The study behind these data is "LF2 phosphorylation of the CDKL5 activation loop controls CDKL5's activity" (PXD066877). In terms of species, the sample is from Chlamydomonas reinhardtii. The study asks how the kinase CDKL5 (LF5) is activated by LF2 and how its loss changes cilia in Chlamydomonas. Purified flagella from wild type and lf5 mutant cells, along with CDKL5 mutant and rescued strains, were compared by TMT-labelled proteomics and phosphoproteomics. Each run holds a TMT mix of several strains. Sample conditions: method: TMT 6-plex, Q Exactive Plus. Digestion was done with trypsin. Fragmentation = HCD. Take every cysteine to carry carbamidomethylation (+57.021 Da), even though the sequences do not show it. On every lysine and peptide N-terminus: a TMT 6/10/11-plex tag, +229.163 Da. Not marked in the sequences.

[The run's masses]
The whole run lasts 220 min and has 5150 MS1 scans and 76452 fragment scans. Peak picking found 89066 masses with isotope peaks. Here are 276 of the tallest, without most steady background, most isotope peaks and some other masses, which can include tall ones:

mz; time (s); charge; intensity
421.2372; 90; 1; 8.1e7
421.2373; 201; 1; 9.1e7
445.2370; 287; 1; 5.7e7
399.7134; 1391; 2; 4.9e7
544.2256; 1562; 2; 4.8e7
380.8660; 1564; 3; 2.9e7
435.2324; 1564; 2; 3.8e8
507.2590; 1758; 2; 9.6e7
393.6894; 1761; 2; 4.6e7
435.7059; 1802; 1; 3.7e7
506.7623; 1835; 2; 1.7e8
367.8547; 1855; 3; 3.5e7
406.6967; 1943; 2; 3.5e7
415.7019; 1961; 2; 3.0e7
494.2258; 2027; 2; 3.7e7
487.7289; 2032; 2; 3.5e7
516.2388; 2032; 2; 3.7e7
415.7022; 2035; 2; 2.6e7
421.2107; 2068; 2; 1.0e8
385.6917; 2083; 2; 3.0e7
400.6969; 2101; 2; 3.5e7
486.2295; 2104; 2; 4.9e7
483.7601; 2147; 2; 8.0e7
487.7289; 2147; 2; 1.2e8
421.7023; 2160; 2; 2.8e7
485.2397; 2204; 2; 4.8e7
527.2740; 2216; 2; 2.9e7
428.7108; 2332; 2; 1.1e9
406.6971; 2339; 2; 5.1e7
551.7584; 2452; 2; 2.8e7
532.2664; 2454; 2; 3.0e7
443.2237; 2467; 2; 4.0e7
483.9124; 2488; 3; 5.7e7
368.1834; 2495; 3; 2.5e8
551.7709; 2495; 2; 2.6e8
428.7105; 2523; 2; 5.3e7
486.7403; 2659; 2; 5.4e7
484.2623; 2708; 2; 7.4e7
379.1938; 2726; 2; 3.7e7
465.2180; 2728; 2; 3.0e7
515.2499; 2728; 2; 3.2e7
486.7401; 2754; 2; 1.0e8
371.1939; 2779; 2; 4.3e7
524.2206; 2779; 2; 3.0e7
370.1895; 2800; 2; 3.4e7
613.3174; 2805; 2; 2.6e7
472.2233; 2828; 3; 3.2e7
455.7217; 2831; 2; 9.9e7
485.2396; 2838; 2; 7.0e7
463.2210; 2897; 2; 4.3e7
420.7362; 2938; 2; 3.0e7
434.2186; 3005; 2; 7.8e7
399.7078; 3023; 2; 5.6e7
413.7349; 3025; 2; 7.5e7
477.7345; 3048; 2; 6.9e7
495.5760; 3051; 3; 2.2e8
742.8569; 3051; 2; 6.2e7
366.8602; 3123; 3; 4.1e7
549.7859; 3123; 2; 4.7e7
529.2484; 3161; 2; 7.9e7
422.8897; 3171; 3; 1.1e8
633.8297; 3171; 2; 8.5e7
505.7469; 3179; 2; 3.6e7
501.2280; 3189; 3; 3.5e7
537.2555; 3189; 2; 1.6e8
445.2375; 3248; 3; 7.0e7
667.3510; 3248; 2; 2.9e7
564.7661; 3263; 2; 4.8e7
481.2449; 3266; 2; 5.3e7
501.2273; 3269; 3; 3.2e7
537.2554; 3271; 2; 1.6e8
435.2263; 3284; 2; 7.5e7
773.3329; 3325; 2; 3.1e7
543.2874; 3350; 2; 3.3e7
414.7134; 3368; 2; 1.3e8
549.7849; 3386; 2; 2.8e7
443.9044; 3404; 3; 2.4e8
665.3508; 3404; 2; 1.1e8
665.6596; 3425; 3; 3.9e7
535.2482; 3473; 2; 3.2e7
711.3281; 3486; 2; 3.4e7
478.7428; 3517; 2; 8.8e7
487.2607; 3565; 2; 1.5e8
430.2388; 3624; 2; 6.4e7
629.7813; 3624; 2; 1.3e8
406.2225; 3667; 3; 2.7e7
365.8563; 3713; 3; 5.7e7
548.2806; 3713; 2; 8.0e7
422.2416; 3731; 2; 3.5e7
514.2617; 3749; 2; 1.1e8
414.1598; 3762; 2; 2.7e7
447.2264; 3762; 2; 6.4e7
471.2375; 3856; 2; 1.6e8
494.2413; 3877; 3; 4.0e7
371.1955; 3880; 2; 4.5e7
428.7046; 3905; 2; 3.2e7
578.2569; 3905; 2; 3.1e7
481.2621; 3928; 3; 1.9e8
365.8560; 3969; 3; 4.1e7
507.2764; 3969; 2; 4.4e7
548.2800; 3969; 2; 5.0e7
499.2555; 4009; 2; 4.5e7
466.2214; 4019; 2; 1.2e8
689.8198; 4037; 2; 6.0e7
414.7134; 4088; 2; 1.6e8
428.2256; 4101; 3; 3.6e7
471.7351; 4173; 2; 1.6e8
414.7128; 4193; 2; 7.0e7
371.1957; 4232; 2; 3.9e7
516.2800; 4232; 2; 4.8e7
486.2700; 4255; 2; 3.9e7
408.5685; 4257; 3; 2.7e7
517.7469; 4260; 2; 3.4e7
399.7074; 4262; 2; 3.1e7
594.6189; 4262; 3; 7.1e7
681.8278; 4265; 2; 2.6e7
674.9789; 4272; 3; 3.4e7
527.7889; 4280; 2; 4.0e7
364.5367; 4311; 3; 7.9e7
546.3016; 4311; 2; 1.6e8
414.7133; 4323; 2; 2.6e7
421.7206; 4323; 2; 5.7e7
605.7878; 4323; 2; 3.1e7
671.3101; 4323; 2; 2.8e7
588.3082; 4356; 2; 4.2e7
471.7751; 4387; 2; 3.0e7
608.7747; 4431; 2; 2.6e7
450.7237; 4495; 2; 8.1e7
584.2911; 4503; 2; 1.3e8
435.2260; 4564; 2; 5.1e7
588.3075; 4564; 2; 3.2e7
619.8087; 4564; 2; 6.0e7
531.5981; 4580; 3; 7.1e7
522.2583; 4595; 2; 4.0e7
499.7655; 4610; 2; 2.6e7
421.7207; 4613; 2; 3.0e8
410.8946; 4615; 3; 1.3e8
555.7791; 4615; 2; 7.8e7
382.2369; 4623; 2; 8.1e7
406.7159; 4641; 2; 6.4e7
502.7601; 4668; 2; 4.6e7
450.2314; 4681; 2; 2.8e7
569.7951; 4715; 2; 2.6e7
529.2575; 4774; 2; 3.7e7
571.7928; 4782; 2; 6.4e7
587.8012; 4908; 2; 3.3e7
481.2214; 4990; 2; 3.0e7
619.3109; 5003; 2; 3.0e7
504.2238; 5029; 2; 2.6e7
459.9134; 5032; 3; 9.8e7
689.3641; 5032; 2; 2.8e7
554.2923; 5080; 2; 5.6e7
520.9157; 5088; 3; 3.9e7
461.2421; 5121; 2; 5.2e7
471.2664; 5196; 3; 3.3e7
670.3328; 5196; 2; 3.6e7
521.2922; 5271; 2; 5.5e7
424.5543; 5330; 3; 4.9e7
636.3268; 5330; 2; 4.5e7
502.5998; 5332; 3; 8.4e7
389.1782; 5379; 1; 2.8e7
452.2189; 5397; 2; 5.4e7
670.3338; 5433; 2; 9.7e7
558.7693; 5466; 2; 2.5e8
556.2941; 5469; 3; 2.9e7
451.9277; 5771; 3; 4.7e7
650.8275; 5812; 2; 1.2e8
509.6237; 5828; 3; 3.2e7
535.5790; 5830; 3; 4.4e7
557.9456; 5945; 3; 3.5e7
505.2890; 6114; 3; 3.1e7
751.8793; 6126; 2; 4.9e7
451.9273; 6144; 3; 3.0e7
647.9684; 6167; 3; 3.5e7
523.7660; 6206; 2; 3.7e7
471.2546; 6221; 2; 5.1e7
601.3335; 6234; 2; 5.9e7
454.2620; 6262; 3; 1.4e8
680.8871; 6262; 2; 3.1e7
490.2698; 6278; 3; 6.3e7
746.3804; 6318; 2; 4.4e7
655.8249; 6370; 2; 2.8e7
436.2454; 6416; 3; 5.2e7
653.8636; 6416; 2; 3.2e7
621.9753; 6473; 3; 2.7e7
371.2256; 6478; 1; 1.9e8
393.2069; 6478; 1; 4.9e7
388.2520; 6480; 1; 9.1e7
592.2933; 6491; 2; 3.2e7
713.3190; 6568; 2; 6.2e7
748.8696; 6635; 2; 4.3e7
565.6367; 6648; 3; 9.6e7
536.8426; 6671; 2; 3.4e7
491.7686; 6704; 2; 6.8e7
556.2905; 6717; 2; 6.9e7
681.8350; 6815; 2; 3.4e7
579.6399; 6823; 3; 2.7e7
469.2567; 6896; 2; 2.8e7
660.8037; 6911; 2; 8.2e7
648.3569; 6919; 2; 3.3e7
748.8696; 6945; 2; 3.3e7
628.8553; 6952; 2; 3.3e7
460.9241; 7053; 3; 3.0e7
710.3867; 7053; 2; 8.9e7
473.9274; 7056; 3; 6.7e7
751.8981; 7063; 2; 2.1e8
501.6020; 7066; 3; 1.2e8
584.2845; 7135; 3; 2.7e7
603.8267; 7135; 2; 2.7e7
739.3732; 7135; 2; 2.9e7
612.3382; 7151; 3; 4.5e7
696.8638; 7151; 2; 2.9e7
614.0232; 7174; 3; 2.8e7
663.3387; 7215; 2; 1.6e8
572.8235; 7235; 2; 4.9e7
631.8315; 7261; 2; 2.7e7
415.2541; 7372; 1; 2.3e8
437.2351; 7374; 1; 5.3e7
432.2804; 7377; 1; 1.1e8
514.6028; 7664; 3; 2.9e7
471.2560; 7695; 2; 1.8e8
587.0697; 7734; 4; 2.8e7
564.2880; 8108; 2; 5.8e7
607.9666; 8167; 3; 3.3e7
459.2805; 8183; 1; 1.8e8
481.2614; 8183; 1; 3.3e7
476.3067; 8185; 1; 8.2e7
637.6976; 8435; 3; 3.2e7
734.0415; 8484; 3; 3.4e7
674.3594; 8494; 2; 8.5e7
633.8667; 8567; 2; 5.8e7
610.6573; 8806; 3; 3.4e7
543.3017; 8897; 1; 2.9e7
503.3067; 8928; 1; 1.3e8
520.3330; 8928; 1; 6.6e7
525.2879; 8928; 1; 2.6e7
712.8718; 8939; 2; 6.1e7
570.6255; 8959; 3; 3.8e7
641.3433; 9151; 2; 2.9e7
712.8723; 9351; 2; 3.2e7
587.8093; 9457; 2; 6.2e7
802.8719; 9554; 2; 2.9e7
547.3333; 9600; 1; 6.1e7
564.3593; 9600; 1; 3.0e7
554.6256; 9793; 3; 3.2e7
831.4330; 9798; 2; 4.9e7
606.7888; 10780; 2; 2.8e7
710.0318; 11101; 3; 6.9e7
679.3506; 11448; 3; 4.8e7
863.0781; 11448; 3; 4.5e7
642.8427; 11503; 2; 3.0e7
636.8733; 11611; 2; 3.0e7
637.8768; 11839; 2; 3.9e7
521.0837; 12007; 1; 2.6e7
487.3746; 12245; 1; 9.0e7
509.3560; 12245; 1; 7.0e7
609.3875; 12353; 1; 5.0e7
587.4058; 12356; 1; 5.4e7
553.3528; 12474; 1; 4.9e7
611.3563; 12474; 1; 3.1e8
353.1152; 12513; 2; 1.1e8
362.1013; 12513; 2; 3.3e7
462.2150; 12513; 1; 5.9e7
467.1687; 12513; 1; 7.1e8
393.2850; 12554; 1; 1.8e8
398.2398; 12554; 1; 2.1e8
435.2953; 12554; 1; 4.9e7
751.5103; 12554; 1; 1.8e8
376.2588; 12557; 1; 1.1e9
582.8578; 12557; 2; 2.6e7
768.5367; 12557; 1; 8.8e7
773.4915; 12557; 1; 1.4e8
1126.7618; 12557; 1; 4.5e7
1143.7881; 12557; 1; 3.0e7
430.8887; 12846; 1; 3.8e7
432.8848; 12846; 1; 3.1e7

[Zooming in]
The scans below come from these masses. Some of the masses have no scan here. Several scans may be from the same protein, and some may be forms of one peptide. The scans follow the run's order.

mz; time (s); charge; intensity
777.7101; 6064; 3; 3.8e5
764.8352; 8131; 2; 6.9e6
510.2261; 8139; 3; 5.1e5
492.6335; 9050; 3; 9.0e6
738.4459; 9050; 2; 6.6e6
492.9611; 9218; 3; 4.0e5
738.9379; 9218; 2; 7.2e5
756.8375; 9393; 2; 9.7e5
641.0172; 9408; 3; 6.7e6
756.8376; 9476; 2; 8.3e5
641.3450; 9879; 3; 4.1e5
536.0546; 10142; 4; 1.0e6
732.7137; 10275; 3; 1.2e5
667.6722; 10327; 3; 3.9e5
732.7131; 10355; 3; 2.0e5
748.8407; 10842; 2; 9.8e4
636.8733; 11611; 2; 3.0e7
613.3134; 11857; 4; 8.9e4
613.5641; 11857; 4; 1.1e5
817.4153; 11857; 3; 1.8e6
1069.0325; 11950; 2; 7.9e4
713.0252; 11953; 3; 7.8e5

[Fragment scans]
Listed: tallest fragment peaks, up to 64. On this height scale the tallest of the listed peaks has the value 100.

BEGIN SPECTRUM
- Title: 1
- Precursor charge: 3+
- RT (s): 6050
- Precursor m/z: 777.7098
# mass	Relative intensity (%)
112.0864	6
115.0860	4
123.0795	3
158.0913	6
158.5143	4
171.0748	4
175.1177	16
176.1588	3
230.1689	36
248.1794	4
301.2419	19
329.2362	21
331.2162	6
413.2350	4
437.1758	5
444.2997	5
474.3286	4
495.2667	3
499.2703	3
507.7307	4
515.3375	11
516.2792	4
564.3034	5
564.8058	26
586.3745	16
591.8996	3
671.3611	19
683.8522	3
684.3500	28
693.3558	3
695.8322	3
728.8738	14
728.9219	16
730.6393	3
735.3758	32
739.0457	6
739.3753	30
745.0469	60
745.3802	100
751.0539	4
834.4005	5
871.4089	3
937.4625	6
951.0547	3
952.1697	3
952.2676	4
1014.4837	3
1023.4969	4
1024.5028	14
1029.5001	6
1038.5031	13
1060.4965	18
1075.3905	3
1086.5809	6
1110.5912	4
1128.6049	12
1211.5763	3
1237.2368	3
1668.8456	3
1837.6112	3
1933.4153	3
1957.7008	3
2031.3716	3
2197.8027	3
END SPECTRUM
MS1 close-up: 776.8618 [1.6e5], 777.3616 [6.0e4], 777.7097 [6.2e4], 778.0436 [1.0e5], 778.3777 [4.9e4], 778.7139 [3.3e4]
Possible peptides:
* TLAAS[+79.9663]STSSRPEAASAGASGSR (35%)
* TLAASS[+79.9663]TSSRPEAASAGASGSR (30%)
* TLAASST[+79.9663]SSRPEAASAGASGSR (20%)
Ion assignments, assuming the first: y1 +R (175.12), y10 (834.40), y12 +PE (1060.50), y15²⁺ +SSR (695.83), b1 +T (331.22), b2 +L (444.30), b3 +A (515.34), b4 +A (586.37), y1-NH3 (158.09), prec-H3PO4³⁺ (745.05), immonium R-NH3 (112.09), cleaved tag (230.17), prec-H3PO4³⁺ iso1 (745.38)

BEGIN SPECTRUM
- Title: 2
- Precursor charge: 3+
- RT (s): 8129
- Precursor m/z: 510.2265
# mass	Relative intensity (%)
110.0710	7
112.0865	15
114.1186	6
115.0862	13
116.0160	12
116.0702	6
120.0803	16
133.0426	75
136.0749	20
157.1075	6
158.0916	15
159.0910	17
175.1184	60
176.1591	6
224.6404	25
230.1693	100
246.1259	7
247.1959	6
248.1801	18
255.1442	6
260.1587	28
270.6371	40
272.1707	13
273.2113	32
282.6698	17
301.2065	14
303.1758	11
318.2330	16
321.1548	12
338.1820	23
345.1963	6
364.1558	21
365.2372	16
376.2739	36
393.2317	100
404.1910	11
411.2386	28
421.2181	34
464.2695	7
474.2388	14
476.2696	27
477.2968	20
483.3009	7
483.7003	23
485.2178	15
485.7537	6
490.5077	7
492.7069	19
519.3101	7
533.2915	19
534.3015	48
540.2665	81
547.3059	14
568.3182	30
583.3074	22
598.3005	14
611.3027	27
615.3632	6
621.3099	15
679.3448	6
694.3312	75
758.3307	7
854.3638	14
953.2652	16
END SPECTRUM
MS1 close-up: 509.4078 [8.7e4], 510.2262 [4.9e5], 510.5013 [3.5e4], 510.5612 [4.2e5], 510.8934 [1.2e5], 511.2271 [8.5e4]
Possible peptides:
* YM[+15.9949]ACCLM[+15.9949]YR (99%)
Ion assignments: y1 +R (175.12), y2 +Y (338.18), y3 +M[+15.9949] (485.22), y4 +L (598.30), y5 +C (758.33), b1 +Y (393.23), b2 +M[+15.9949] (540.27), b3 +A (611.30), y1-H2O (157.11), y1-NH3 (158.09), y2-NH3 (321.15), y3-CH4SO (421.22), y4-CH4SO (534.30), y5-CH4SO (694.33), y6-CH4SO (854.36), b2-CH4SO (476.27), b3-CH4SO (547.31), a1 (365.24), a3 (583.31), immonium R-NH3 (112.09), immonium C(cam) (133.04), immonium Y (136.07), cleaved tag (230.17)

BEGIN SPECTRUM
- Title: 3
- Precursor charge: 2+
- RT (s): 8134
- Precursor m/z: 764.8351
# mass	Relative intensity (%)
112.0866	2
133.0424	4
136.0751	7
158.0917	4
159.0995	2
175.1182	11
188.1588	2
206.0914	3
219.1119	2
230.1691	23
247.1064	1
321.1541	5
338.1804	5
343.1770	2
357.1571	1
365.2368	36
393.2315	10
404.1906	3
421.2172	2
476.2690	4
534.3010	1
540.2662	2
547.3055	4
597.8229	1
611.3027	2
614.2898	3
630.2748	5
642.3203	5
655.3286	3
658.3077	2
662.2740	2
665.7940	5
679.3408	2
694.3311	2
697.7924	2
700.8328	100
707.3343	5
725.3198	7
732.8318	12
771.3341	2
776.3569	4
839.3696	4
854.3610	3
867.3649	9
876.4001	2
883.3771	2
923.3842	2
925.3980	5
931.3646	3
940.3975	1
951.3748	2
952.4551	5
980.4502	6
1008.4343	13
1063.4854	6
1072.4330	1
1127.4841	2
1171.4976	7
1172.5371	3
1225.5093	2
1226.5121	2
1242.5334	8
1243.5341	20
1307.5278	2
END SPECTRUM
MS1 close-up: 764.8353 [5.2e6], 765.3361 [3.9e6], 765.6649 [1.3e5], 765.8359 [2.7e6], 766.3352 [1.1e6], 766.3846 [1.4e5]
The same neutral mass as scan 2, in a different charge state and at about the same time. The peaks in common include that scan's b1, b2, b3, y1 and y2.
Possible peptides:
* YM[+15.9949]ACCLM[+15.9949]YR (99%)
Ion assignments: y1 +R (175.12), y2 +Y (338.18), b1 +Y (393.23), b2 +M[+15.9949] (540.27), b3 +A (611.30), b4 +C (771.33), b5 +C (931.36), y1-NH3 (158.09), y2-NH3 (321.15), y3-CH4SO (421.22), y4-CH4SO (534.30), y5-CH4SO (694.33), y6-CH4SO (854.36), y7-CH4SO (925.40), y8-CH4SO (1072.43), b2-CH4SO (476.27), b3-CH4SO (547.31), b4-CH4SO (707.33), b5-CH4SO (867.36), b6-CH4SO (980.45), b7-CH4SO (1127.48), a1 (365.24), prec-CH4SO²⁺ (732.83), immonium R-NH3 (112.09), immonium C(cam) (133.04), immonium Y (136.08), cleaved tag (230.17)

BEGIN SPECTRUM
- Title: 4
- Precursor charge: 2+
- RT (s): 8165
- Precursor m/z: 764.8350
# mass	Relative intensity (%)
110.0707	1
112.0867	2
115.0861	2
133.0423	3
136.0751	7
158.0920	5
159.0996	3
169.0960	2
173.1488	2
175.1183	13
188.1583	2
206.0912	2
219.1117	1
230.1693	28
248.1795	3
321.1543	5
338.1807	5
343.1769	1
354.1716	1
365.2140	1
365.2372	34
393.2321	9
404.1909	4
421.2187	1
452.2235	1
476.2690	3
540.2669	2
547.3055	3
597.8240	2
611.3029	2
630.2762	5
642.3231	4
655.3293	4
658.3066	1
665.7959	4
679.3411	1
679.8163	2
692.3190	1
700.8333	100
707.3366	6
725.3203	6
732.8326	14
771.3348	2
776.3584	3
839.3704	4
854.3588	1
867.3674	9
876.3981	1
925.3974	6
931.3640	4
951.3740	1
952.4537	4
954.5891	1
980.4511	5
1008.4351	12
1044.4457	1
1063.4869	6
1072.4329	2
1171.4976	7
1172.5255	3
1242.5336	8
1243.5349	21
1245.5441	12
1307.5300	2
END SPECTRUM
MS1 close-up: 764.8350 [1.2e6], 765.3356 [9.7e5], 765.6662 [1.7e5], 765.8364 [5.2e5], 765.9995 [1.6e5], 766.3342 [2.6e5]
Same precursor as scan 3. The peaks in common include scan 3's b1, b2, b3, b4, b5, y1 and y2.
Possible peptides:
* YM[+15.9949]ACCLM[+15.9949]YR (99%)
Ion assignments: y1 +R (175.12), y2 +Y (338.18), b1 +Y (393.23), b2 +M[+15.9949] (540.27), b3 +A (611.30), b4 +C (771.33), b5 +C (931.36), b6 +L (1044.45), y1-NH3 (158.09), y2-NH3 (321.15), y3-CH4SO (421.22), y6-CH4SO (854.36), y7-CH4SO (925.40), y8-CH4SO (1072.43), b2-CH4SO (476.27), b3-CH4SO (547.31), b4-CH4SO (707.34), b5-CH4SO (867.37), b6-CH4SO (980.45), a1 (365.24), prec-CH4SO²⁺ (732.83), immonium R-NH3 (112.09), immonium C(cam) (133.04), immonium Y (136.08), cleaved tag (230.17)

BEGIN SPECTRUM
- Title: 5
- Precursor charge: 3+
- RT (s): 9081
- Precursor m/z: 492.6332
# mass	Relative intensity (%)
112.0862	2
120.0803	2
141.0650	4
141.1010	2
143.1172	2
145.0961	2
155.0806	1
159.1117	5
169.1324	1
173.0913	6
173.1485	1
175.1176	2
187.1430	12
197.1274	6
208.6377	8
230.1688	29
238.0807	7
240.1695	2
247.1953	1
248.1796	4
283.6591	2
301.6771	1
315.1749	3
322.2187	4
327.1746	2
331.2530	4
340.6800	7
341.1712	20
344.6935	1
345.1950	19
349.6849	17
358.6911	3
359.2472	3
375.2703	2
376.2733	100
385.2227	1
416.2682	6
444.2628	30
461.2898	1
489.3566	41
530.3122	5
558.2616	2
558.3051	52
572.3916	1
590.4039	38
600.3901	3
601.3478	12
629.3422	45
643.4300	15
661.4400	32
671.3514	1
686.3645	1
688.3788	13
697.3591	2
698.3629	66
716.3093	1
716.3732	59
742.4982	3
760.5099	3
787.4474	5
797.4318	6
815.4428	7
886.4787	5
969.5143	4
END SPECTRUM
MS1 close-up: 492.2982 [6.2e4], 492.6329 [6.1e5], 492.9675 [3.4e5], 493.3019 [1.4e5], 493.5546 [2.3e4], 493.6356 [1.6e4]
Possible peptides:
* DVNASVATIK (99%)
Ion assignments: y1 +K (376.27), y2 +I (489.36), y3 +T (590.40), y4 +A (661.44), y5 +V (760.51), b1 +D (345.20), b2 +V (444.26), b3 +N (558.31), b4 +A (629.34), b5 +S (716.37), b6 +V (815.44), b7 +A (886.48), y1-NH3 (359.25), y3-H2O (572.39), y4-H2O (643.43), y4-H2O²⁺ (322.22), y5-H2O (742.50), b5-H2O (698.36), b6-H2O (797.43), b8-H2O (969.51), a2 (416.27), a3 (530.31), a4 (601.35), a5 (688.38), a6 (787.45), int(AT-CO) (145.10), int(AT-H2O) (155.08), int(AT) (173.09), cleaved tag (230.17)

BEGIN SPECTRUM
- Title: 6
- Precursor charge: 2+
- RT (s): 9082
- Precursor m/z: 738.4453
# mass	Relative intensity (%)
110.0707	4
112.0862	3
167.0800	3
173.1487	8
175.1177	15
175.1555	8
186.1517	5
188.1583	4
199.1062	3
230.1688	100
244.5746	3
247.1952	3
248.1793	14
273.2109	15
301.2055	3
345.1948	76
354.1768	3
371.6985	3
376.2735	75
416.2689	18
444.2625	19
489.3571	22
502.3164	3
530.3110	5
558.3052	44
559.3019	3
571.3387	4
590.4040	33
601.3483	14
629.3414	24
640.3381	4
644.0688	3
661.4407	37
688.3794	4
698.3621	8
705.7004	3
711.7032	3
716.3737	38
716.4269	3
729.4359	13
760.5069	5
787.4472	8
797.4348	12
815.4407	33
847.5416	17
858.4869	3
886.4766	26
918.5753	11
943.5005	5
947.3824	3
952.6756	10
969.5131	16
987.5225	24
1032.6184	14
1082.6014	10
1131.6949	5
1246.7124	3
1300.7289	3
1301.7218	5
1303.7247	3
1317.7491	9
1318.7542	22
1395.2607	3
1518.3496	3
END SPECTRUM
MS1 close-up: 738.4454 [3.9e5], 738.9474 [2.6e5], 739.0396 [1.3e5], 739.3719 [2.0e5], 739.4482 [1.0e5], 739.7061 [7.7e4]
Same neutral mass as scan 5, at another charge and at about the same time. The peaks in common include that scan's b5, b6, b7, y1, y2, y3, y4 and y5.
Possible peptides:
* DVNASVATIK (99%)
Ion assignments: y1 +K (376.27), y2 +I (489.36), y3 +T (590.40), y4 +A (661.44), y5 +V (760.51), y6 +S (847.54), y7 +A (918.58), y8 +N (1032.62), y9 +V (1131.69), b1 +D (345.19), b2 +V (444.26), b3 +N (558.31), b4 +A (629.34), b5 +S (716.37), b6 +V (815.44), b7 +A (886.48), b8 +T (987.52), b5-H2O (698.36), b6-H2O (797.43), b8-H2O (969.51), b9-H2O (1082.60), a2 (416.27), a3 (530.31), a4 (601.35), a5 (688.38), a6 (787.45), a7 (858.49), prec-H2O²⁺ (729.44), cleaved tag (230.17)

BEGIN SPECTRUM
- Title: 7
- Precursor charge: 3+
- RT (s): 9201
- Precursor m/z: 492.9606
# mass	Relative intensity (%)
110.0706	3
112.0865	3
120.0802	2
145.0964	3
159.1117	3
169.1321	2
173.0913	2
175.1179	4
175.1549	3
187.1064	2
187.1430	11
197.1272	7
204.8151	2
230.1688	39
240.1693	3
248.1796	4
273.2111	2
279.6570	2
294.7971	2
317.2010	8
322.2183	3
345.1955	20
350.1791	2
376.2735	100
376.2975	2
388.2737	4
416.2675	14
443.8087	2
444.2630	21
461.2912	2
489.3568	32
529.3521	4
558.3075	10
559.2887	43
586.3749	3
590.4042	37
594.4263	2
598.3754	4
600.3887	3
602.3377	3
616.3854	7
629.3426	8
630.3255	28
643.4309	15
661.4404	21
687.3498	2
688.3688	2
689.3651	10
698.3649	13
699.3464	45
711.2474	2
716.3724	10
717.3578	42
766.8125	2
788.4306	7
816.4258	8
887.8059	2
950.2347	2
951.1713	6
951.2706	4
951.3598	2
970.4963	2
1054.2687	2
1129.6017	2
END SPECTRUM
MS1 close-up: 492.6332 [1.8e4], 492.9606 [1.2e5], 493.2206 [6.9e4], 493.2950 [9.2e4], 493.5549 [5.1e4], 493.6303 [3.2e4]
Compared with scan 5, the neutral mass is about 0.98 Da heavier. Shared peaks include that scan's b1, b2, y1, y2, y3 and y4. Shifted by that mass: that scan's b3 to 559.29, b4 to 630.33, b5 to 717.36, b6 to 816.43.
Possible peptides:
* DVN[+0.9840]ASVATIK (98%)
Ion assignments: y1 +K (376.27), y2 +I (489.36), y3 +T (590.40), y4 +A (661.44), b1 +D (345.20), b2 +V (444.26), b3 +N[+0.9840] (559.29), b4 +A (630.33), b5 +S (717.36), b6 +V (816.43), y4-H2O (643.43), y4-H2O²⁺ (322.22), b5-H2O (699.35), b8-H2O (970.50), a1 (317.20), a2 (416.27), a5 (689.37), a6 (788.43), int(AT-CO) (145.10), int(SV-CO) (159.11), int(AT) (173.09), int(SV) (187.11), cleaved tag (230.17)

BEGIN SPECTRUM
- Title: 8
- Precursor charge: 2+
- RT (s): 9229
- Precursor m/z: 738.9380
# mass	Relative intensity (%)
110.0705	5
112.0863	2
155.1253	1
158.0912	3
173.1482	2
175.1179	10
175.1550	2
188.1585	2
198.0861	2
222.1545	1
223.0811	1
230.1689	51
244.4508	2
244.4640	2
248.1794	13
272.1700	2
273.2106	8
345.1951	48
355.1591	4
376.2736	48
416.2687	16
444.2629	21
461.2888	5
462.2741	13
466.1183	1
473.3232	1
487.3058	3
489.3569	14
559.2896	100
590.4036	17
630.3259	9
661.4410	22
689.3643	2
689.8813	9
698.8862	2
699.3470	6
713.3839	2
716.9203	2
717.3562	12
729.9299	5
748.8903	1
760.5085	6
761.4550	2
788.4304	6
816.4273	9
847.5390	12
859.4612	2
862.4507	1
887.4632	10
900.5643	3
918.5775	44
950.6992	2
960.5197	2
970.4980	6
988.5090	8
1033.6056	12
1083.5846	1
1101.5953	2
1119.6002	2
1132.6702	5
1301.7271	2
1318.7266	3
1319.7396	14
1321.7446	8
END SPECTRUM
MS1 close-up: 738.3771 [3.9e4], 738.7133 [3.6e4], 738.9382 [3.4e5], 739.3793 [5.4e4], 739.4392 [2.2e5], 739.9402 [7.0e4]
Same neutral mass as scan 7, at another charge and at about the same time. The peaks in common include that scan's b3, b4, b5, b6, y1, y2, y3 and y4.
Possible peptides:
* DVN[+0.9840]ASVATIK (99%)
Ion assignments: y1 +K (376.27), y2 +I (489.36), y3 +T (590.40), y4 +A (661.44), y5 +V (760.51), y6 +S (847.54), y7 +A (918.58), y8 +N[+0.9840] (1033.61), y9 +V (1132.67), b1 +D (345.20), b2 +V (444.26), b3 +N[+0.9840] (559.29), b4 +A (630.33), b5 +S (717.36), b6 +V (816.43), b7 +A (887.46), b8 +T (988.51), b9 +I (1101.60), y7-H2O (900.56), b5-H2O (699.35), b8-H2O (970.50), b9-H2O (1083.58), a2 (416.27), a5 (689.36), a6 (788.43), a7 (859.46), a8 (960.52), prec-H2O²⁺ (729.93), cleaved tag (230.17)

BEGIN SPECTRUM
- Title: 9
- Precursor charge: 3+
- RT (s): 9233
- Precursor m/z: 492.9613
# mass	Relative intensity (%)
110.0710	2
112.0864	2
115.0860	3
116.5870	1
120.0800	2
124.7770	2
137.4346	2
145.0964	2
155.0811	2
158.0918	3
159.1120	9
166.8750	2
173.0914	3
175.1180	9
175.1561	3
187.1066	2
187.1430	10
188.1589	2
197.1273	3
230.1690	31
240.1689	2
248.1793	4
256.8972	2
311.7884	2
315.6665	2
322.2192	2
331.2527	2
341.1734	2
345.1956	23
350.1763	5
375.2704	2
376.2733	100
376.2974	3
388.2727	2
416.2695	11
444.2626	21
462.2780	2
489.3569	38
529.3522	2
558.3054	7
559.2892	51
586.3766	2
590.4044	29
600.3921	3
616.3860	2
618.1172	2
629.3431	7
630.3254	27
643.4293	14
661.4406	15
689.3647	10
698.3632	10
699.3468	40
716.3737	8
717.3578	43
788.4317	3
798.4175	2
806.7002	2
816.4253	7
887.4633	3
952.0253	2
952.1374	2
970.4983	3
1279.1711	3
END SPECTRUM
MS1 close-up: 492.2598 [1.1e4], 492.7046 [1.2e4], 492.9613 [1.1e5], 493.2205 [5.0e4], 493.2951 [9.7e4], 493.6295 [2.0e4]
The same neutral mass as scan 8, in a different charge state and at about the same time. Shared peaks include scan 8's b4, b5, b6, b7, y1, y2, y3 and y4.
Possible peptides:
* DVN[+0.9840]ASVATIK (99%)
Ion assignments: y1 +K (376.27), y2 +I (489.36), y3 +T (590.40), y4 +A (661.44), b1 +D (345.20), b2 +V (444.26), b3 +N[+0.9840] (559.29), b4 +A (630.33), b5 +S (717.36), b6 +V (816.43), b7 +A (887.46), y4-H2O (643.43), y4-H2O²⁺ (322.22), b5-H2O (699.35), b6-H2O (798.42), b8-H2O (970.50), a2 (416.27), a5 (689.36), a6 (788.43), int(AT-CO) (145.10), int(AT-H2O) (155.08), int(SV-CO) (159.11), int(AT) (173.09), int(SV) (187.11), cleaved tag (230.17)

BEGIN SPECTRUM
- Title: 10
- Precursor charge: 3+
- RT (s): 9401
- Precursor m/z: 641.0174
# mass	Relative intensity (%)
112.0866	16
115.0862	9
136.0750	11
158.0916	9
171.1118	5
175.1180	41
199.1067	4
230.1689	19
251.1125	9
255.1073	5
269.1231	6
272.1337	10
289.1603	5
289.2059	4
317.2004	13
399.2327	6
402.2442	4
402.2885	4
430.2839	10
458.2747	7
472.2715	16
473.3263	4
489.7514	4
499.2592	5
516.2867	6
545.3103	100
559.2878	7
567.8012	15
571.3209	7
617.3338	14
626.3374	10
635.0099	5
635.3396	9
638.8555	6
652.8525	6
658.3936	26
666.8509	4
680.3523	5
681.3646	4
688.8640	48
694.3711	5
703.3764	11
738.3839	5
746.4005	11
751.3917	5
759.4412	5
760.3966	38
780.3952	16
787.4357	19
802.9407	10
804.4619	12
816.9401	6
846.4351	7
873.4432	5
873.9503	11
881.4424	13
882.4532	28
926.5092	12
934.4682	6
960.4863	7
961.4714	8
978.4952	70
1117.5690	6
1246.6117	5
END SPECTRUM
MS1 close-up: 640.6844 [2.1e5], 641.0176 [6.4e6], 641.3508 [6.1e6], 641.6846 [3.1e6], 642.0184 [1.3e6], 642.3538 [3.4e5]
Possible peptides:
* SLDIERPTYTNLNR (99%)
Ion assignments: y1 +R (175.12), y2 +N (289.16), y3 +L (402.24), y4 +N (516.29), y5 +T (617.33), y6 +Y (780.40), y7 +T (881.44), y8 +P (978.50), y8²⁺ (489.75), y9²⁺ +R (567.80), y11²⁺ +IE (688.86), b1 +S (317.20), b2 +L (430.28), b3 +D (545.31), b4 +I (658.39), b5 +E (787.44), b6²⁺ +R (472.27), b8²⁺ +PT (571.32), b9²⁺ +Y (652.85), b10²⁺ +T (703.38), b11²⁺ +N (760.40), b12²⁺ +L (816.94), y1-NH3 (158.09), y2-NH3 (272.13), y4-NH3 (499.26), y8-H2O (960.49), y8-NH3 (961.47), y9-NH3 (1117.57), y9-NH3²⁺ (559.29), y10-NH3 (1246.61), y11-NH3²⁺ (680.35), b6-NH3 (926.51), b10-H2O²⁺ (694.37), b11-H2O²⁺ (751.39), a1 (289.21), a2 (402.29), a5 (759.44), prec-H2O³⁺ (635.01), prec-NH3³⁺ (635.34), int(PT-CO) (171.11), int(PT) (199.11), int(IER) (399.23), immonium R-NH3 (112.09), immonium Y (136.08), cleaved tag (230.17)

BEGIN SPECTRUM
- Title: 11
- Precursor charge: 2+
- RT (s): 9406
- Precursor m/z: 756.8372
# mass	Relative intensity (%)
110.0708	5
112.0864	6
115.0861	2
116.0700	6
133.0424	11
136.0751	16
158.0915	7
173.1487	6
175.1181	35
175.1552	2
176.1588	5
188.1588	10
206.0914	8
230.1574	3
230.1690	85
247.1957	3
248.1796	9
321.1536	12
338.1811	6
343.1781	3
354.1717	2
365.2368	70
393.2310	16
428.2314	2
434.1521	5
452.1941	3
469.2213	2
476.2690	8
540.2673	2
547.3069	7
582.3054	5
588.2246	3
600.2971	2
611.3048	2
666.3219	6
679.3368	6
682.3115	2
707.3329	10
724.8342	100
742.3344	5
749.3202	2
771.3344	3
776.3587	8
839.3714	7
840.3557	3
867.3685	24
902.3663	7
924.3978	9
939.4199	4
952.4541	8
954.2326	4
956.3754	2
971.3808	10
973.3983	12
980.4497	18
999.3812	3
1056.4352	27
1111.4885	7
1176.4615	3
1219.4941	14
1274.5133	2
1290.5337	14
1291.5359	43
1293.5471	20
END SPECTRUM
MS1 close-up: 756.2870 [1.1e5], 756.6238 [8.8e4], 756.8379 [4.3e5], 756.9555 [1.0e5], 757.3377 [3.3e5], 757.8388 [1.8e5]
Against scan 4, this peptide measures about 16.00 Da lighter. The peaks in common include that scan's b1, b2, b3, b4, y1 and y2.
Possible peptides:
* YM[+15.9949]ACCLMYR (99%)
Ion assignments: y1 +R (175.12), y2 +Y (338.18), y3 +M (469.22), y4 +L (582.31), y5 +C (742.33), y6 +C (902.37), y7 +A (973.40), b1 +Y (393.23), b2 +M[+15.9949] (540.27), b3 +A (611.30), b4 +C (771.33), y1-NH3 (158.09), y2-NH3 (321.15), y3-NH3 (452.19), y7-NH3 (956.38), y8-CH4SO (1056.44), b2-CH4SO (476.27), b3-CH4SO (547.31), b4-CH4SO (707.33), b5-CH4SO (867.37), b6-CH4SO (980.45), b7-CH4SO (1111.49), a1 (365.24), prec-CH4SO²⁺ (724.83), int(CCL) (434.15), immonium R-NH3 (112.09), immonium C(cam) (133.04), immonium Y (136.08), cleaved tag (230.17)

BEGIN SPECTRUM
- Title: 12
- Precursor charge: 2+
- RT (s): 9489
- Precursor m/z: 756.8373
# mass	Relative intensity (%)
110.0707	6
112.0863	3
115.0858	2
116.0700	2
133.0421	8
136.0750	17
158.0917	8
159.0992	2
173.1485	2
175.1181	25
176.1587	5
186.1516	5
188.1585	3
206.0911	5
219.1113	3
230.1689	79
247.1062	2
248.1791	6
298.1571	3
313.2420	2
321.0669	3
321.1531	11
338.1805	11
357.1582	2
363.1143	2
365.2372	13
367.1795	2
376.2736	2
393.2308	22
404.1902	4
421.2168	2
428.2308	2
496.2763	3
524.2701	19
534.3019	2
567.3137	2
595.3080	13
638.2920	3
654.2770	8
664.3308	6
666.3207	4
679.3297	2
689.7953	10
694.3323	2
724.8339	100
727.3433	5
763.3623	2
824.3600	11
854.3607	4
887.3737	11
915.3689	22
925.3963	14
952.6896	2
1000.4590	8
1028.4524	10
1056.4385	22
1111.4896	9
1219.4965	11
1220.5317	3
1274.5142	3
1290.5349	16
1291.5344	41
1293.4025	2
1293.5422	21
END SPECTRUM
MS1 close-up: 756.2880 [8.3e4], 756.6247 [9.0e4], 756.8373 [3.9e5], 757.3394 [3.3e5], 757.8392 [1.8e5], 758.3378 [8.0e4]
Same precursor as scan 11. A modification may sit on another residue here, which would move the fragments between the two sites. The peaks in common include scan 11's b1, y1 and y2.
Possible peptides:
* YMACCLM[+15.9949]YR (99%)
Ion assignments: y1 +R (175.12), y2 +Y (338.18), b1 +Y (393.23), b2 +M (524.27), b3 +A (595.31), b5 +CC (915.37), b6 +L (1028.45), y1-NH3 (158.09), y2-NH3 (321.15), y3-CH4SO (421.22), y4-CH4SO (534.30), y5-CH4SO (694.33), y6-CH4SO (854.36), y7-CH4SO (925.40), y8-CH4SO (1056.44), b7-CH4SO (1111.49), a1 (365.24), a2 (496.28), a3 (567.31), a5 (887.37), a6 (1000.46), prec-CH4SO²⁺ (724.83), int(MAC) (363.11), immonium R-NH3 (112.09), immonium C(cam) (133.04), immonium Y (136.08), cleaved tag (230.17)

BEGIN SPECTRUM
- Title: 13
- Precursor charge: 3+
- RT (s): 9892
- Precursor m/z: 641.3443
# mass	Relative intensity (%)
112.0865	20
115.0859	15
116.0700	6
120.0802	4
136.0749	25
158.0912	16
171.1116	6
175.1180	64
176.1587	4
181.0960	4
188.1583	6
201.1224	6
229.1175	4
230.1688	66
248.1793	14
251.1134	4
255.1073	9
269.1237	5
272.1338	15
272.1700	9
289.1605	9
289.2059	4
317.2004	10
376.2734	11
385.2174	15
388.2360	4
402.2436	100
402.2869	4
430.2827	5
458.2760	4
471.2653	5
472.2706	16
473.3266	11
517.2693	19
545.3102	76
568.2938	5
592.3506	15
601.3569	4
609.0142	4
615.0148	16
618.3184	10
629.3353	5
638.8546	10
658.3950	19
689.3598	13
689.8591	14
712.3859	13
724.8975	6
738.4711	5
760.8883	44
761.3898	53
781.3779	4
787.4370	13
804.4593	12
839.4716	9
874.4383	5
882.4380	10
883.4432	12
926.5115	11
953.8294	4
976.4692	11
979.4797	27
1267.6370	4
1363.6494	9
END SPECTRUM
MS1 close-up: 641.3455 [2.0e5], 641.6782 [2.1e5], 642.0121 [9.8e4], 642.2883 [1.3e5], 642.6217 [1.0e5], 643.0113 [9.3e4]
Relative to scan 10, this peptide measures about 0.98 Da heavier. Shared peaks include scan 10's b2, b3, b4, b5, b6²⁺, y1, y2 and y3. Shifted by that mass, divided by the ion's charge: scan 10's b11²⁺ to 760.89, y4 to 517.27, y5 to 618.32, y6 to 781.38, y8 to 979.48.
Possible peptides:
* SLDIERPTYTN[+0.9840]LNR (99%)
Ion assignments: y1 +R (175.12), y2 +N (289.16), y3 +L (402.24), y4 +N[+0.9840] (517.27), y5 +T (618.32), y6 +Y (781.38), y8 +PT (979.48), y9²⁺ +R (568.29), y11²⁺ +IE (689.36), b1 +S (317.20), b2 +L (430.28), b3 +D (545.31), b4 +I (658.40), b5 +E (787.44), b6²⁺ +R (472.27), b11²⁺ (760.89), y1-NH3 (158.09), y2-NH3 (272.13), y3-NH3 (385.22), b6-NH3 (926.51), a1 (289.21), a2 (402.29), int(LD-CO) (201.12), int(LD) (229.12), immonium R-NH3 (112.09), immonium Y (136.07), cleaved tag (230.17), y11²⁺ iso1 (689.86), b11²⁺ iso1 (761.39)

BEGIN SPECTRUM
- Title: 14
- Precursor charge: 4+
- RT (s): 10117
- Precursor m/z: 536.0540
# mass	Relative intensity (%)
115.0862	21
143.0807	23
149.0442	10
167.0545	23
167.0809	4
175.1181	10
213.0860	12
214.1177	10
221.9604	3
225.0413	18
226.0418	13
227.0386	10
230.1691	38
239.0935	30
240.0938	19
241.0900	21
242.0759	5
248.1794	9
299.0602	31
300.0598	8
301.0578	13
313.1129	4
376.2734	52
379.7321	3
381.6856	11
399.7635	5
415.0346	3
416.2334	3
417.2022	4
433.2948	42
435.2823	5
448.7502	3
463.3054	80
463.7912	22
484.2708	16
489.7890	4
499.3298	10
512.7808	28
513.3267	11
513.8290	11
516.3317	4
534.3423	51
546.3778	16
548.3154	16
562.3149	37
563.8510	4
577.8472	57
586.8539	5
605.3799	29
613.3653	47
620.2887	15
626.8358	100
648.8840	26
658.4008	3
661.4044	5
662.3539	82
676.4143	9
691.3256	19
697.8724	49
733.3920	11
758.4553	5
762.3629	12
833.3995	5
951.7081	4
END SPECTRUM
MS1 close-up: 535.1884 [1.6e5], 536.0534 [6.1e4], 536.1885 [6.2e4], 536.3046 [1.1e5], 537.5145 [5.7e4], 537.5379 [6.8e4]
Possible peptides: not identified

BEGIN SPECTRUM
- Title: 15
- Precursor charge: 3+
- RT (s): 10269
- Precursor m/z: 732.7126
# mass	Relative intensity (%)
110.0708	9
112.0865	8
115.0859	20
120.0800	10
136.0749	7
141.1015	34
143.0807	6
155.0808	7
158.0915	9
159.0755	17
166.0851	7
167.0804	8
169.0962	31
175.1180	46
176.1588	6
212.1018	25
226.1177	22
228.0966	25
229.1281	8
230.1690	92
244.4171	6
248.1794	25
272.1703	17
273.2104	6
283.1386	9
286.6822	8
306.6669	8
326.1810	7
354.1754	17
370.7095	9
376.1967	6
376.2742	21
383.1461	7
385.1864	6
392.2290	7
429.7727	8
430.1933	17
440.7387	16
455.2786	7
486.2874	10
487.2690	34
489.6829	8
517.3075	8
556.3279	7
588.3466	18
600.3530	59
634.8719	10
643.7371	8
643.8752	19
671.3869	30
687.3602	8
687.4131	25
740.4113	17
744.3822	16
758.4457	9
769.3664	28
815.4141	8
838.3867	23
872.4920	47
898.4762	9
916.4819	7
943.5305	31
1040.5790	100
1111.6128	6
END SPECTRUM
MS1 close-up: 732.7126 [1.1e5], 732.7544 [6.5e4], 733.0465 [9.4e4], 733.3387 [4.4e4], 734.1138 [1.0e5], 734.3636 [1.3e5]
Possible peptides:
* STS[+79.9663]IASASAAPAGGAVATAVAR (55%)
* ST[+79.9663]SIASASAAPAGGAVATAVAR (25%)
* S[+79.9663]TSIASASAAPAGGAVATAVAR (15%)
Ion assignments, assuming the first: y1 +R (175.12), y5 (517.31), y6 +A (588.35), y7 +V (687.41), y8 +A (758.45), y10 +GG (872.49), y11 +A (943.53), y12 +P (1040.58), y13 +A (1111.61), b5 (769.37), y1-NH3 (158.09), y2-NH3 (229.13), b3-H3PO4 (487.27), b4-H3PO4 (600.35), b5-H3PO4 (671.39), b6-H2O (838.39), b8-H3PO4 (916.48), int(AA-CO) (115.09), int(AP-CO) (141.10), int(AA) (143.08), int(AS) (159.08), int(AP) (169.10), int(PAG) (226.12), int(PAGG) (283.14), int(PAGGA) (354.18), immonium R-NH3 (112.09), cleaved tag (230.17)

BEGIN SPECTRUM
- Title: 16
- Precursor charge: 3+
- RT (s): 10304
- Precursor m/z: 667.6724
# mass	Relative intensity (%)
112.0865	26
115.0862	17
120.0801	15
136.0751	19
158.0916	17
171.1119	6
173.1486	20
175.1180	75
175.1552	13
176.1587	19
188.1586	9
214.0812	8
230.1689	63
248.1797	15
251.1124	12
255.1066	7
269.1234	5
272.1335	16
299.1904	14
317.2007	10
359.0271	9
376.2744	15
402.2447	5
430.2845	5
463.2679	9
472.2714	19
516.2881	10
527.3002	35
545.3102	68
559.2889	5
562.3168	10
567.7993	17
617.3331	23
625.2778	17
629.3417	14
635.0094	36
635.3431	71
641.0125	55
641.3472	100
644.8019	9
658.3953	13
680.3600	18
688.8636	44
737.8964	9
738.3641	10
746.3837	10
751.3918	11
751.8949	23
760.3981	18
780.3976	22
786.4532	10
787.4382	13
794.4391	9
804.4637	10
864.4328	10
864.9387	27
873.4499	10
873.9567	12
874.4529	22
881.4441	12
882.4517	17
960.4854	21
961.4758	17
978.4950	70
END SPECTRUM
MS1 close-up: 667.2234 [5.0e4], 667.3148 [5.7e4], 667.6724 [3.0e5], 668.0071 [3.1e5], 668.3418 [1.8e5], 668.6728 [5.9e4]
Compared with scan 10, the neutral mass is about 79.97 Da heavier. The peaks in common include scan 10's y3, y4, y5, y6, y7, y8, y9²⁺ and y11²⁺. Shifted by that mass: that scan's b3 to 625.28, b4 to 738.36.
Possible peptides:
* S[+79.9663]LDIERPTYTNLNR (99%)
Ion assignments: y1 +R (175.12), y3 +LN (402.24), y4 +N (516.29), y5 +T (617.33), y6 +Y (780.40), y7 +T (881.44), y8 +P (978.50), y9²⁺ +R (567.80), y11²⁺ +IE (688.86), y12²⁺ +D (746.38), b3 +S[+79.9663]LD (625.28), b4 +I (738.36), y1-NH3 (158.09), y2-NH3 (272.13), y8-H2O (960.49), y8-NH3 (961.48), y9-NH3²⁺ (559.29), y11-NH3²⁺ (680.36), b3-H3PO4 (527.30), b6-H3PO4²⁺ (463.27), b8-H3PO4²⁺ (562.32), b11-H3PO4²⁺ (751.39), prec-H3PO4³⁺ (635.01), immonium R-NH3 (112.09), immonium Y (136.08), cleaved tag (230.17), prec-H3PO4³⁺ iso1 (635.34)

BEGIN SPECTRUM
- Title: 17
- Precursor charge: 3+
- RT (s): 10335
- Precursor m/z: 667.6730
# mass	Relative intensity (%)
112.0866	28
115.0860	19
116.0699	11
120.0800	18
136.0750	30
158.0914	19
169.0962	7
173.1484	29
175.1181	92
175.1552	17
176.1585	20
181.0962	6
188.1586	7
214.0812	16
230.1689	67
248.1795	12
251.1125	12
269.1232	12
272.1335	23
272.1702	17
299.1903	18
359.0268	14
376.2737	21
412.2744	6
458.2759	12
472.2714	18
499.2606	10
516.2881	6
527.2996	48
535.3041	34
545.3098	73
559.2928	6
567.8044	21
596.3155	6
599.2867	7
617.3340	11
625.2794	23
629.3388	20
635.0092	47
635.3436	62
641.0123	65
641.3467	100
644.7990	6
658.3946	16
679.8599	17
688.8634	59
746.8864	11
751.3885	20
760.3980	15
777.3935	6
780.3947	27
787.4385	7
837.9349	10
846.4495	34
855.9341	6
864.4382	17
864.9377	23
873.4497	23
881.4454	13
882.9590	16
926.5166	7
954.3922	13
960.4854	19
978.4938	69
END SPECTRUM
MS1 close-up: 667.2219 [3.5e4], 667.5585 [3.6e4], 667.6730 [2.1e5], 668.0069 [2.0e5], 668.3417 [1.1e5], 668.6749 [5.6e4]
The same precursor as scan 16. Shared peaks include scan 16's y1, y4, y5, y6, y7, y8, y9²⁺ and y11²⁺.
Possible peptides:
* S[+79.9663]LDIERPTYTNLNR (85%)
* SLDIERPT[+79.9663]YTNLNR (15%)
Ion assignments, assuming the first: y1 +R (175.12), y4 +NLN (516.29), y5 +T (617.33), y6 +Y (780.39), y7 +T (881.45), y8 +P (978.49), y9²⁺ +R (567.80), y11²⁺ +IE (688.86), b3 +S[+79.9663]LD (625.28), y1-NH3 (158.09), y2-NH3 (272.13), y4-NH3 (499.26), y8-H2O (960.49), y9-NH3²⁺ (559.29), y11-H2O²⁺ (679.86), b2-H3PO4 (412.27), b3-H3PO4 (527.30), b11-H3PO4²⁺ (751.39), prec-H3PO4³⁺ (635.01), immonium R-NH3 (112.09), immonium Y (136.08), cleaved tag (230.17), prec-H3PO4³⁺ iso1 (635.34)

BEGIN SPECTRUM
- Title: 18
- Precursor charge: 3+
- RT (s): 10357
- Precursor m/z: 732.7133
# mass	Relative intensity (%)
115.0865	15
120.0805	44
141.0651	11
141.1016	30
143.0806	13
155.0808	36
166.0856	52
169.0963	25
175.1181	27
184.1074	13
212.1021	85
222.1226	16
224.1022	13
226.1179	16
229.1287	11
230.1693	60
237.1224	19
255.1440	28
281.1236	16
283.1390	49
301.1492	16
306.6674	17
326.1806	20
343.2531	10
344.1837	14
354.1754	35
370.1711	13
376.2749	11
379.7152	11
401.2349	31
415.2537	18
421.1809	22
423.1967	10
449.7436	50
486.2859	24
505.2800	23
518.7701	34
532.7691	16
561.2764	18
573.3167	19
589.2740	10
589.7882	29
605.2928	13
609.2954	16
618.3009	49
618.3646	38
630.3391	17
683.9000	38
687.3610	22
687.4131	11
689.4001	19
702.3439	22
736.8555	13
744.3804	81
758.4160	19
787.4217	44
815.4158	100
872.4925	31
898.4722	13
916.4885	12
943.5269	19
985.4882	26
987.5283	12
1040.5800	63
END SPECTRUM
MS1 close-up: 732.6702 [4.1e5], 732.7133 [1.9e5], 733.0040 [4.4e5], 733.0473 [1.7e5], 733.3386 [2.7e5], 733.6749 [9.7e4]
Possible peptides:
* STSIAS[+79.9663]ASAAPAGGAVATAVAR (95%)
Ion assignments: y1 +R (175.12), y7 (687.41), y10 +GGA (872.49), y11 +A (943.53), y12 +P (1040.58), b3 +STS (505.28), b4 +I (618.36), b5 +A (689.40), y2-NH3 (229.13), b6-H3PO4 (758.42), b8-H3PO4 (916.49), b9-H3PO4 (987.53), cleaved tag (230.17)

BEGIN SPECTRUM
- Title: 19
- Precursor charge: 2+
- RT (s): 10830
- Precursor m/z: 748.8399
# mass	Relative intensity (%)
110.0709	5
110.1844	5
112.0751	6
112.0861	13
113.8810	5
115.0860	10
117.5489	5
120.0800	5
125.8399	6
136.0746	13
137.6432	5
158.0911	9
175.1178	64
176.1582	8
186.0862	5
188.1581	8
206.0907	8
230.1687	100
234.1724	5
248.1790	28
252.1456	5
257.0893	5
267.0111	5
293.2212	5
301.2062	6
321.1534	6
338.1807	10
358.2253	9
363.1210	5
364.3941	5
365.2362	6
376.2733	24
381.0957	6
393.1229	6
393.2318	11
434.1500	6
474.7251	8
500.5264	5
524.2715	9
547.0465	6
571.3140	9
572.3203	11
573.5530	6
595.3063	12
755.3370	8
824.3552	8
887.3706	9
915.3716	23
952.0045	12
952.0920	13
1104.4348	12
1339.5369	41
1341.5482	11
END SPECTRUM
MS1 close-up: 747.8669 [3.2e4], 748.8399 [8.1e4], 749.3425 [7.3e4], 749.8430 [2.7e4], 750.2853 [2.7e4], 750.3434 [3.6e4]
Against scan 11, the neutral mass is about 15.99 Da lighter. Shared peaks include scan 11's b1, y1 and y2. Moved by the same mass: that scan's b2 to 524.27, b3 to 595.31, b4 to 755.34.
Possible peptides:
* YMACCLMYR (99%)
Ion assignments: y1 +R (175.12), y2 +Y (338.18), y8 (1104.43), b1 +Y (393.23), b2 +M (524.27), b3 +A (595.31), b4 +C (755.34), b5 +C (915.37), y1-NH3 (158.09), y2-NH3 (321.15), a1 (365.24), a5 (887.37), int(CCL) (434.15), immonium R-NH3 (112.09), immonium Y (136.07), cleaved tag (230.17)

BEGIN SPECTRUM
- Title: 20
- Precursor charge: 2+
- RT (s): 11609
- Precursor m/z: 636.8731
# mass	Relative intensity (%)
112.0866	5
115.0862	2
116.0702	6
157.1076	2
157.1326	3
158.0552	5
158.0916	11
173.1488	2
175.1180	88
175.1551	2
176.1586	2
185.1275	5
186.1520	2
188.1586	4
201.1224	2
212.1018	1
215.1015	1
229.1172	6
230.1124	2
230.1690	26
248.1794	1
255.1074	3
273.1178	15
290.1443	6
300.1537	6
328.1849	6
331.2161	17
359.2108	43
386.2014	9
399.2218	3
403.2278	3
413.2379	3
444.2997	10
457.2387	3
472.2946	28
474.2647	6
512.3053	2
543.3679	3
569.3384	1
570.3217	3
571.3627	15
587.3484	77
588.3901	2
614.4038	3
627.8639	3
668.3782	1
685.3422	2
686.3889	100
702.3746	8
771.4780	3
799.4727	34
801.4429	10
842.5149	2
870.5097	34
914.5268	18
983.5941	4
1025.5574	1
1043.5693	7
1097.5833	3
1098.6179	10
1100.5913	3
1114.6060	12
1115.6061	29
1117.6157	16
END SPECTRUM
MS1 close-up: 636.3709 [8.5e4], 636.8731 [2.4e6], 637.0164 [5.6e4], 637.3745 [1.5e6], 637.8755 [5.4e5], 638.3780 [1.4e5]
Possible peptides:
* EIVDLALDR (99%)
Ion assignments: y1 +R (175.12), y2 +D (290.14), y3 +L (403.23), y4 +A (474.26), y5 +L (587.35), y6 +D (702.37), y7 +V (801.44), y8 +I (914.53), b1 +E (359.21), b2 +I (472.29), b3 +V (571.36), b4 +D (686.39), b5 +L (799.47), b6 +A (870.51), b7 +L (983.59), b8 +D (1098.62), y1-H2O (157.11), y1-NH3 (158.09), y2-NH3 (273.12), y3-NH3 (386.20), y4-NH3 (457.24), y5-H2O (569.34), y5-NH3 (570.32), y6-NH3 (685.34), b4-H2O (668.38), a1 (331.22), a2 (444.30), a3 (543.37), a5 (771.48), a6 (842.51), prec-H2O²⁺ (627.86), int(LA-CO) (157.13), int(LA) (185.13), int(DL-CO) (201.12), int(VD) (215.10), int(DL) (229.12), int(DLA) (300.15), int(IVD) (328.18), int(VDLA) (399.22), int(DLAL) (413.24), immonium R-NH3 (112.09), cleaved tag (230.17)

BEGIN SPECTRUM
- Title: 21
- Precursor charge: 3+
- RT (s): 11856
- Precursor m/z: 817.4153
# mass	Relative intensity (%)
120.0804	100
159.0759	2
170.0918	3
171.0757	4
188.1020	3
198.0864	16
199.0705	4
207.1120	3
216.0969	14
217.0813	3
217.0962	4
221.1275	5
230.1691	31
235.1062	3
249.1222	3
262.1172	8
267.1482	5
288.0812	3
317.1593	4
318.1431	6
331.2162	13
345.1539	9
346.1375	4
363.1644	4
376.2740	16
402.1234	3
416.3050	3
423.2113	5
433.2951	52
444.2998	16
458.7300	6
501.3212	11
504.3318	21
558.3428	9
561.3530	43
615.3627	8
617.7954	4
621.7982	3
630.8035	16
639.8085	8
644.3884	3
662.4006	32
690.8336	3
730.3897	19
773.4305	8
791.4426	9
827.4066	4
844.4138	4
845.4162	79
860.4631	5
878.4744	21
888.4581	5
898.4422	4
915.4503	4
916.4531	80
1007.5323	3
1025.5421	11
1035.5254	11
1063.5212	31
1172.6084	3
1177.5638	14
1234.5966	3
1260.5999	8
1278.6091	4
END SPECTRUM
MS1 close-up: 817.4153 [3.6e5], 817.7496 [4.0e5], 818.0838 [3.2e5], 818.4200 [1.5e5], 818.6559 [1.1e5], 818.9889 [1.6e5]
Possible peptides:
* TIGGGDDAFNTFFSETGAGK (99%)
Ion assignments: y1 +K (376.27), y2 +G (433.30), y3 +A (504.33), y4 +G (561.35), y5 +T (662.40), y6 +E (791.44), y7 +S (878.47), y8 +F (1025.54), y9 +F (1172.61), b1 +T (331.22), b2 +I (444.30), b3 +G (501.32), b4 +G (558.34), b5 +G (615.36), b6 +D (730.39), b7 +D (845.42), b8 +A (916.45), b9 +F (1063.52), b10 +N (1177.56), b11 +T (1278.61), y5-H2O (644.39), y6-H2O (773.43), y7-H2O (860.46), y8-H2O (1007.53), b7-H2O (827.41), b8-H2O (898.44), b11-H2O (1260.60), a2 (416.31), a8 (888.46), a9 (1035.53), int(TG) (159.08), int(NT-CO) (188.10), int(NT-H2O) (198.09), int(SE-H2O) (199.07), int(FS-CO) (207.11), int(NT) (216.10), int(SE) (217.08), int(FS-H2O) (217.10), int(TF-CO) (221.13), int(FS) (235.11), int(TF) (249.12), int(FN) (262.12), int(GDD) (288.08), int(FNT-H2O) (345.15), int(FNT) (363.16), immonium F (120.08), cleaved tag (230.17)

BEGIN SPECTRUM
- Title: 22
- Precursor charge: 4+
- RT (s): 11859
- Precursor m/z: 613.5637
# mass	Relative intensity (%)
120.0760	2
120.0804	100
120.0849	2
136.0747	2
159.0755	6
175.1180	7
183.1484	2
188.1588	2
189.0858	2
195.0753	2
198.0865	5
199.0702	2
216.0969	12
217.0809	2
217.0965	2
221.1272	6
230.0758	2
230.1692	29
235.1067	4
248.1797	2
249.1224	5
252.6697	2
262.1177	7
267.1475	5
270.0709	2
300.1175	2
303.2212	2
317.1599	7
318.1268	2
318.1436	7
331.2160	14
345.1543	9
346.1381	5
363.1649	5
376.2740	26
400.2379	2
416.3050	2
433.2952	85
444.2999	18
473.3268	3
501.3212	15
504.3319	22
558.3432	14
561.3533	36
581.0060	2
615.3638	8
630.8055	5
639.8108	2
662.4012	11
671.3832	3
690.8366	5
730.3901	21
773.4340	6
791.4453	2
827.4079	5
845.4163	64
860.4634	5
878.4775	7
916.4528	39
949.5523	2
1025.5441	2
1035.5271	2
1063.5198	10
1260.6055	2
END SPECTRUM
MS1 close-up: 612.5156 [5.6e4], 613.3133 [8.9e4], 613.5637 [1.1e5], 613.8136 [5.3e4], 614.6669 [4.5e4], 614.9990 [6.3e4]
Possible peptides:
* TIGGGDDAFNTFFSETGAGK with an M+1 precursor (99%)
Ion assignments: y1 +K (376.27), y2 +G (433.30), y3 +A (504.33), y3²⁺ (252.67), y4 +G (561.35), y5 +T (662.40), y6 +E (791.45), y7 +S (878.48), y8 +F (1025.54), b1 +T (331.22), b2 +I (444.30), b3 +G (501.32), b4 +G (558.34), b5 +G (615.36), b6 +D (730.39), b7 +D (845.42), b8 +A (916.45), b9 +F (1063.52), y6-H2O (773.43), y7-H2O (860.46), b7-H2O (827.41), b11-H2O (1260.61), a1 (303.22), a2 (416.31), a3 (473.33), a9 (1035.53), int(TG) (159.08), int(SE-CO) (189.09), int(NT-H2O) (198.09), int(SE-H2O) (199.07), int(NT) (216.10), int(SE) (217.08), int(FS-H2O) (217.10), int(TF-CO) (221.13), int(GGD) (230.08), int(FS) (235.11), int(TF) (249.12), int(FN) (262.12), int(SET-H2O) (300.12), int(SET) (318.13), int(FNT-H2O) (345.15), int(FNT) (363.16), immonium F (120.08), cleaved tag (230.17)

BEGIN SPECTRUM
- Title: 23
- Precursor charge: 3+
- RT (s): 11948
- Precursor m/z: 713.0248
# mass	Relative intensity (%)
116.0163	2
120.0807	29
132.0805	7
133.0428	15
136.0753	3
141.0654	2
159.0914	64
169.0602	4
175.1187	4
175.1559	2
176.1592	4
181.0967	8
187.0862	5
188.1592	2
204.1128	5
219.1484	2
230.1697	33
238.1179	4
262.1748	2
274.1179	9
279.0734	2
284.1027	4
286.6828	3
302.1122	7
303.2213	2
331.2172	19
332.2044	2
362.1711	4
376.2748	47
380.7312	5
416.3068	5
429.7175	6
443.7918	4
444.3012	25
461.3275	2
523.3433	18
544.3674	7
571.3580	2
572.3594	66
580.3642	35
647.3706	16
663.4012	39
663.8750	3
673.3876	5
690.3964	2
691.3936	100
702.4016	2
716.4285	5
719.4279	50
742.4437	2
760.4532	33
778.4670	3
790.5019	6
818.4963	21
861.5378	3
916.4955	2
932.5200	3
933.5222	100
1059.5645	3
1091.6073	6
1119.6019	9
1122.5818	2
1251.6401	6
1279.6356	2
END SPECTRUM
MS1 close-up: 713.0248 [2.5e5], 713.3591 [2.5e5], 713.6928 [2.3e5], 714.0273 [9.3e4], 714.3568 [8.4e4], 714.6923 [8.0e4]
Possible peptides:
* TIQFVDWCPT[+79.9663]GFK (99%)
Ion assignments: y1 +K (376.27), y2 +F (523.34), y2²⁺ (262.17), y3 +G (580.36), y5²⁺ +PT[+79.9663] (429.72), b1 +T (331.22), b2 +I (444.30), b3 +Q (572.36), b4 +F (719.43), b5 +V (818.50), b6 +D (933.52), b7 +W (1119.60), b8 +C (1279.64), y4-H3PO4 (663.40), y4-H3PO4²⁺ (332.20), y5-H3PO4 (760.45), y5-H3PO4²⁺ (380.73), b4-NH3 (702.40), b6-NH3 (916.50), a1 (303.22), a2 (416.31), a3 (544.37), a5 (790.50), a7 (1091.61), a8 (1251.64), int(DW-CO) (274.12), int(PT[+79.9663]) (279.07), int(DW) (302.11), int(FVD) (362.17), immonium F (120.08), immonium C(cam) (133.04), immonium W (159.09), cleaved tag (230.17)

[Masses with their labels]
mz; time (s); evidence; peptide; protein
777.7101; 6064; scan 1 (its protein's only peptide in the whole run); TLAAS[+79.9663]STSSRPEAASAGASGSR (site uncertain); Essential protein Yae1 N-terminal domain-containing protein (A0A2K3DDW9) (rests on one peptide)
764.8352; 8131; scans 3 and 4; YM[+15.9949]ACCLM[+15.9949]YR; TUBA1 (or a close relative)
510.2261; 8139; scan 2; YM[+15.9949]ACCLM[+15.9949]YR; TUBA1 (or a close relative)
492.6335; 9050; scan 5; DVNASVATIK; TUBA1 (or a close relative)
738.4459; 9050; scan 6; DVNASVATIK; TUBA1 (or a close relative)
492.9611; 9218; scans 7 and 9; DVN[+0.9840]ASVATIK; TUBA1 (or a close relative)
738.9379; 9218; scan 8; DVN[+0.9840]ASVATIK; TUBA1 (or a close relative)
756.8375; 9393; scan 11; YM[+15.9949]ACCLMYR; TUBA1 (or a close relative)
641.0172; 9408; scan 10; SLDIERPTYTNLNR; TUBA1 (or a close relative)
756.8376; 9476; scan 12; YMACCLM[+15.9949]YR; TUBA1 (or a close relative)
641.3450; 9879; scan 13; SLDIERPTYTN[+0.9840]LNR; TUBA1 (or a close relative)
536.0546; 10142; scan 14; unlabelled; -
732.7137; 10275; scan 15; STS[+79.9663]IASASAAPAGGAVATAVAR (site uncertain); Uncharacterized protein (A0A2K3DNL9)
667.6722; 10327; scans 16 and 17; S[+79.9663]LDIERPTYTNLNR; TUBA1 (or a close relative)
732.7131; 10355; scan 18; STSIAS[+79.9663]ASAAPAGGAVATAVAR; Uncharacterized protein (A0A2K3DNL9)
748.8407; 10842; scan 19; YMACCLMYR; TUBA1 (or a close relative)
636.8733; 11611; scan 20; EIVDLALDR; TUBA1 (or a close relative)
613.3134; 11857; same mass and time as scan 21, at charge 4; TIGGGDDAFNTFFSETGAGK; TUBA1 (or a close relative)
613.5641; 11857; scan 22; TIGGGDDAFNTFFSETGAGK with an M+1 precursor; TUBA1 (or a close relative)
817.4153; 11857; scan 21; TIGGGDDAFNTFFSETGAGK; TUBA1 (or a close relative)
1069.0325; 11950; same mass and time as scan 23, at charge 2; TIQFVDWCPT[+79.9663]GFK; TUBA1 (or a close relative)
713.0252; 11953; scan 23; TIQFVDWCPT[+79.9663]GFK; TUBA1 (or a close relative)

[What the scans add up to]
- Scans 2, 3, 4, 5, 6, 7, 8, 9, 10, 11, 12, 13, 16, 17, 19, 20, 21, 22 and 23: 6 peptides of Tubulin alpha-1 chain (TUBA1, P09204). These scans cover residues 41-60, 113-121, 216-229, 312-320, 327-336 and 340-352 of its 451 residues. Each could also come from a close relative.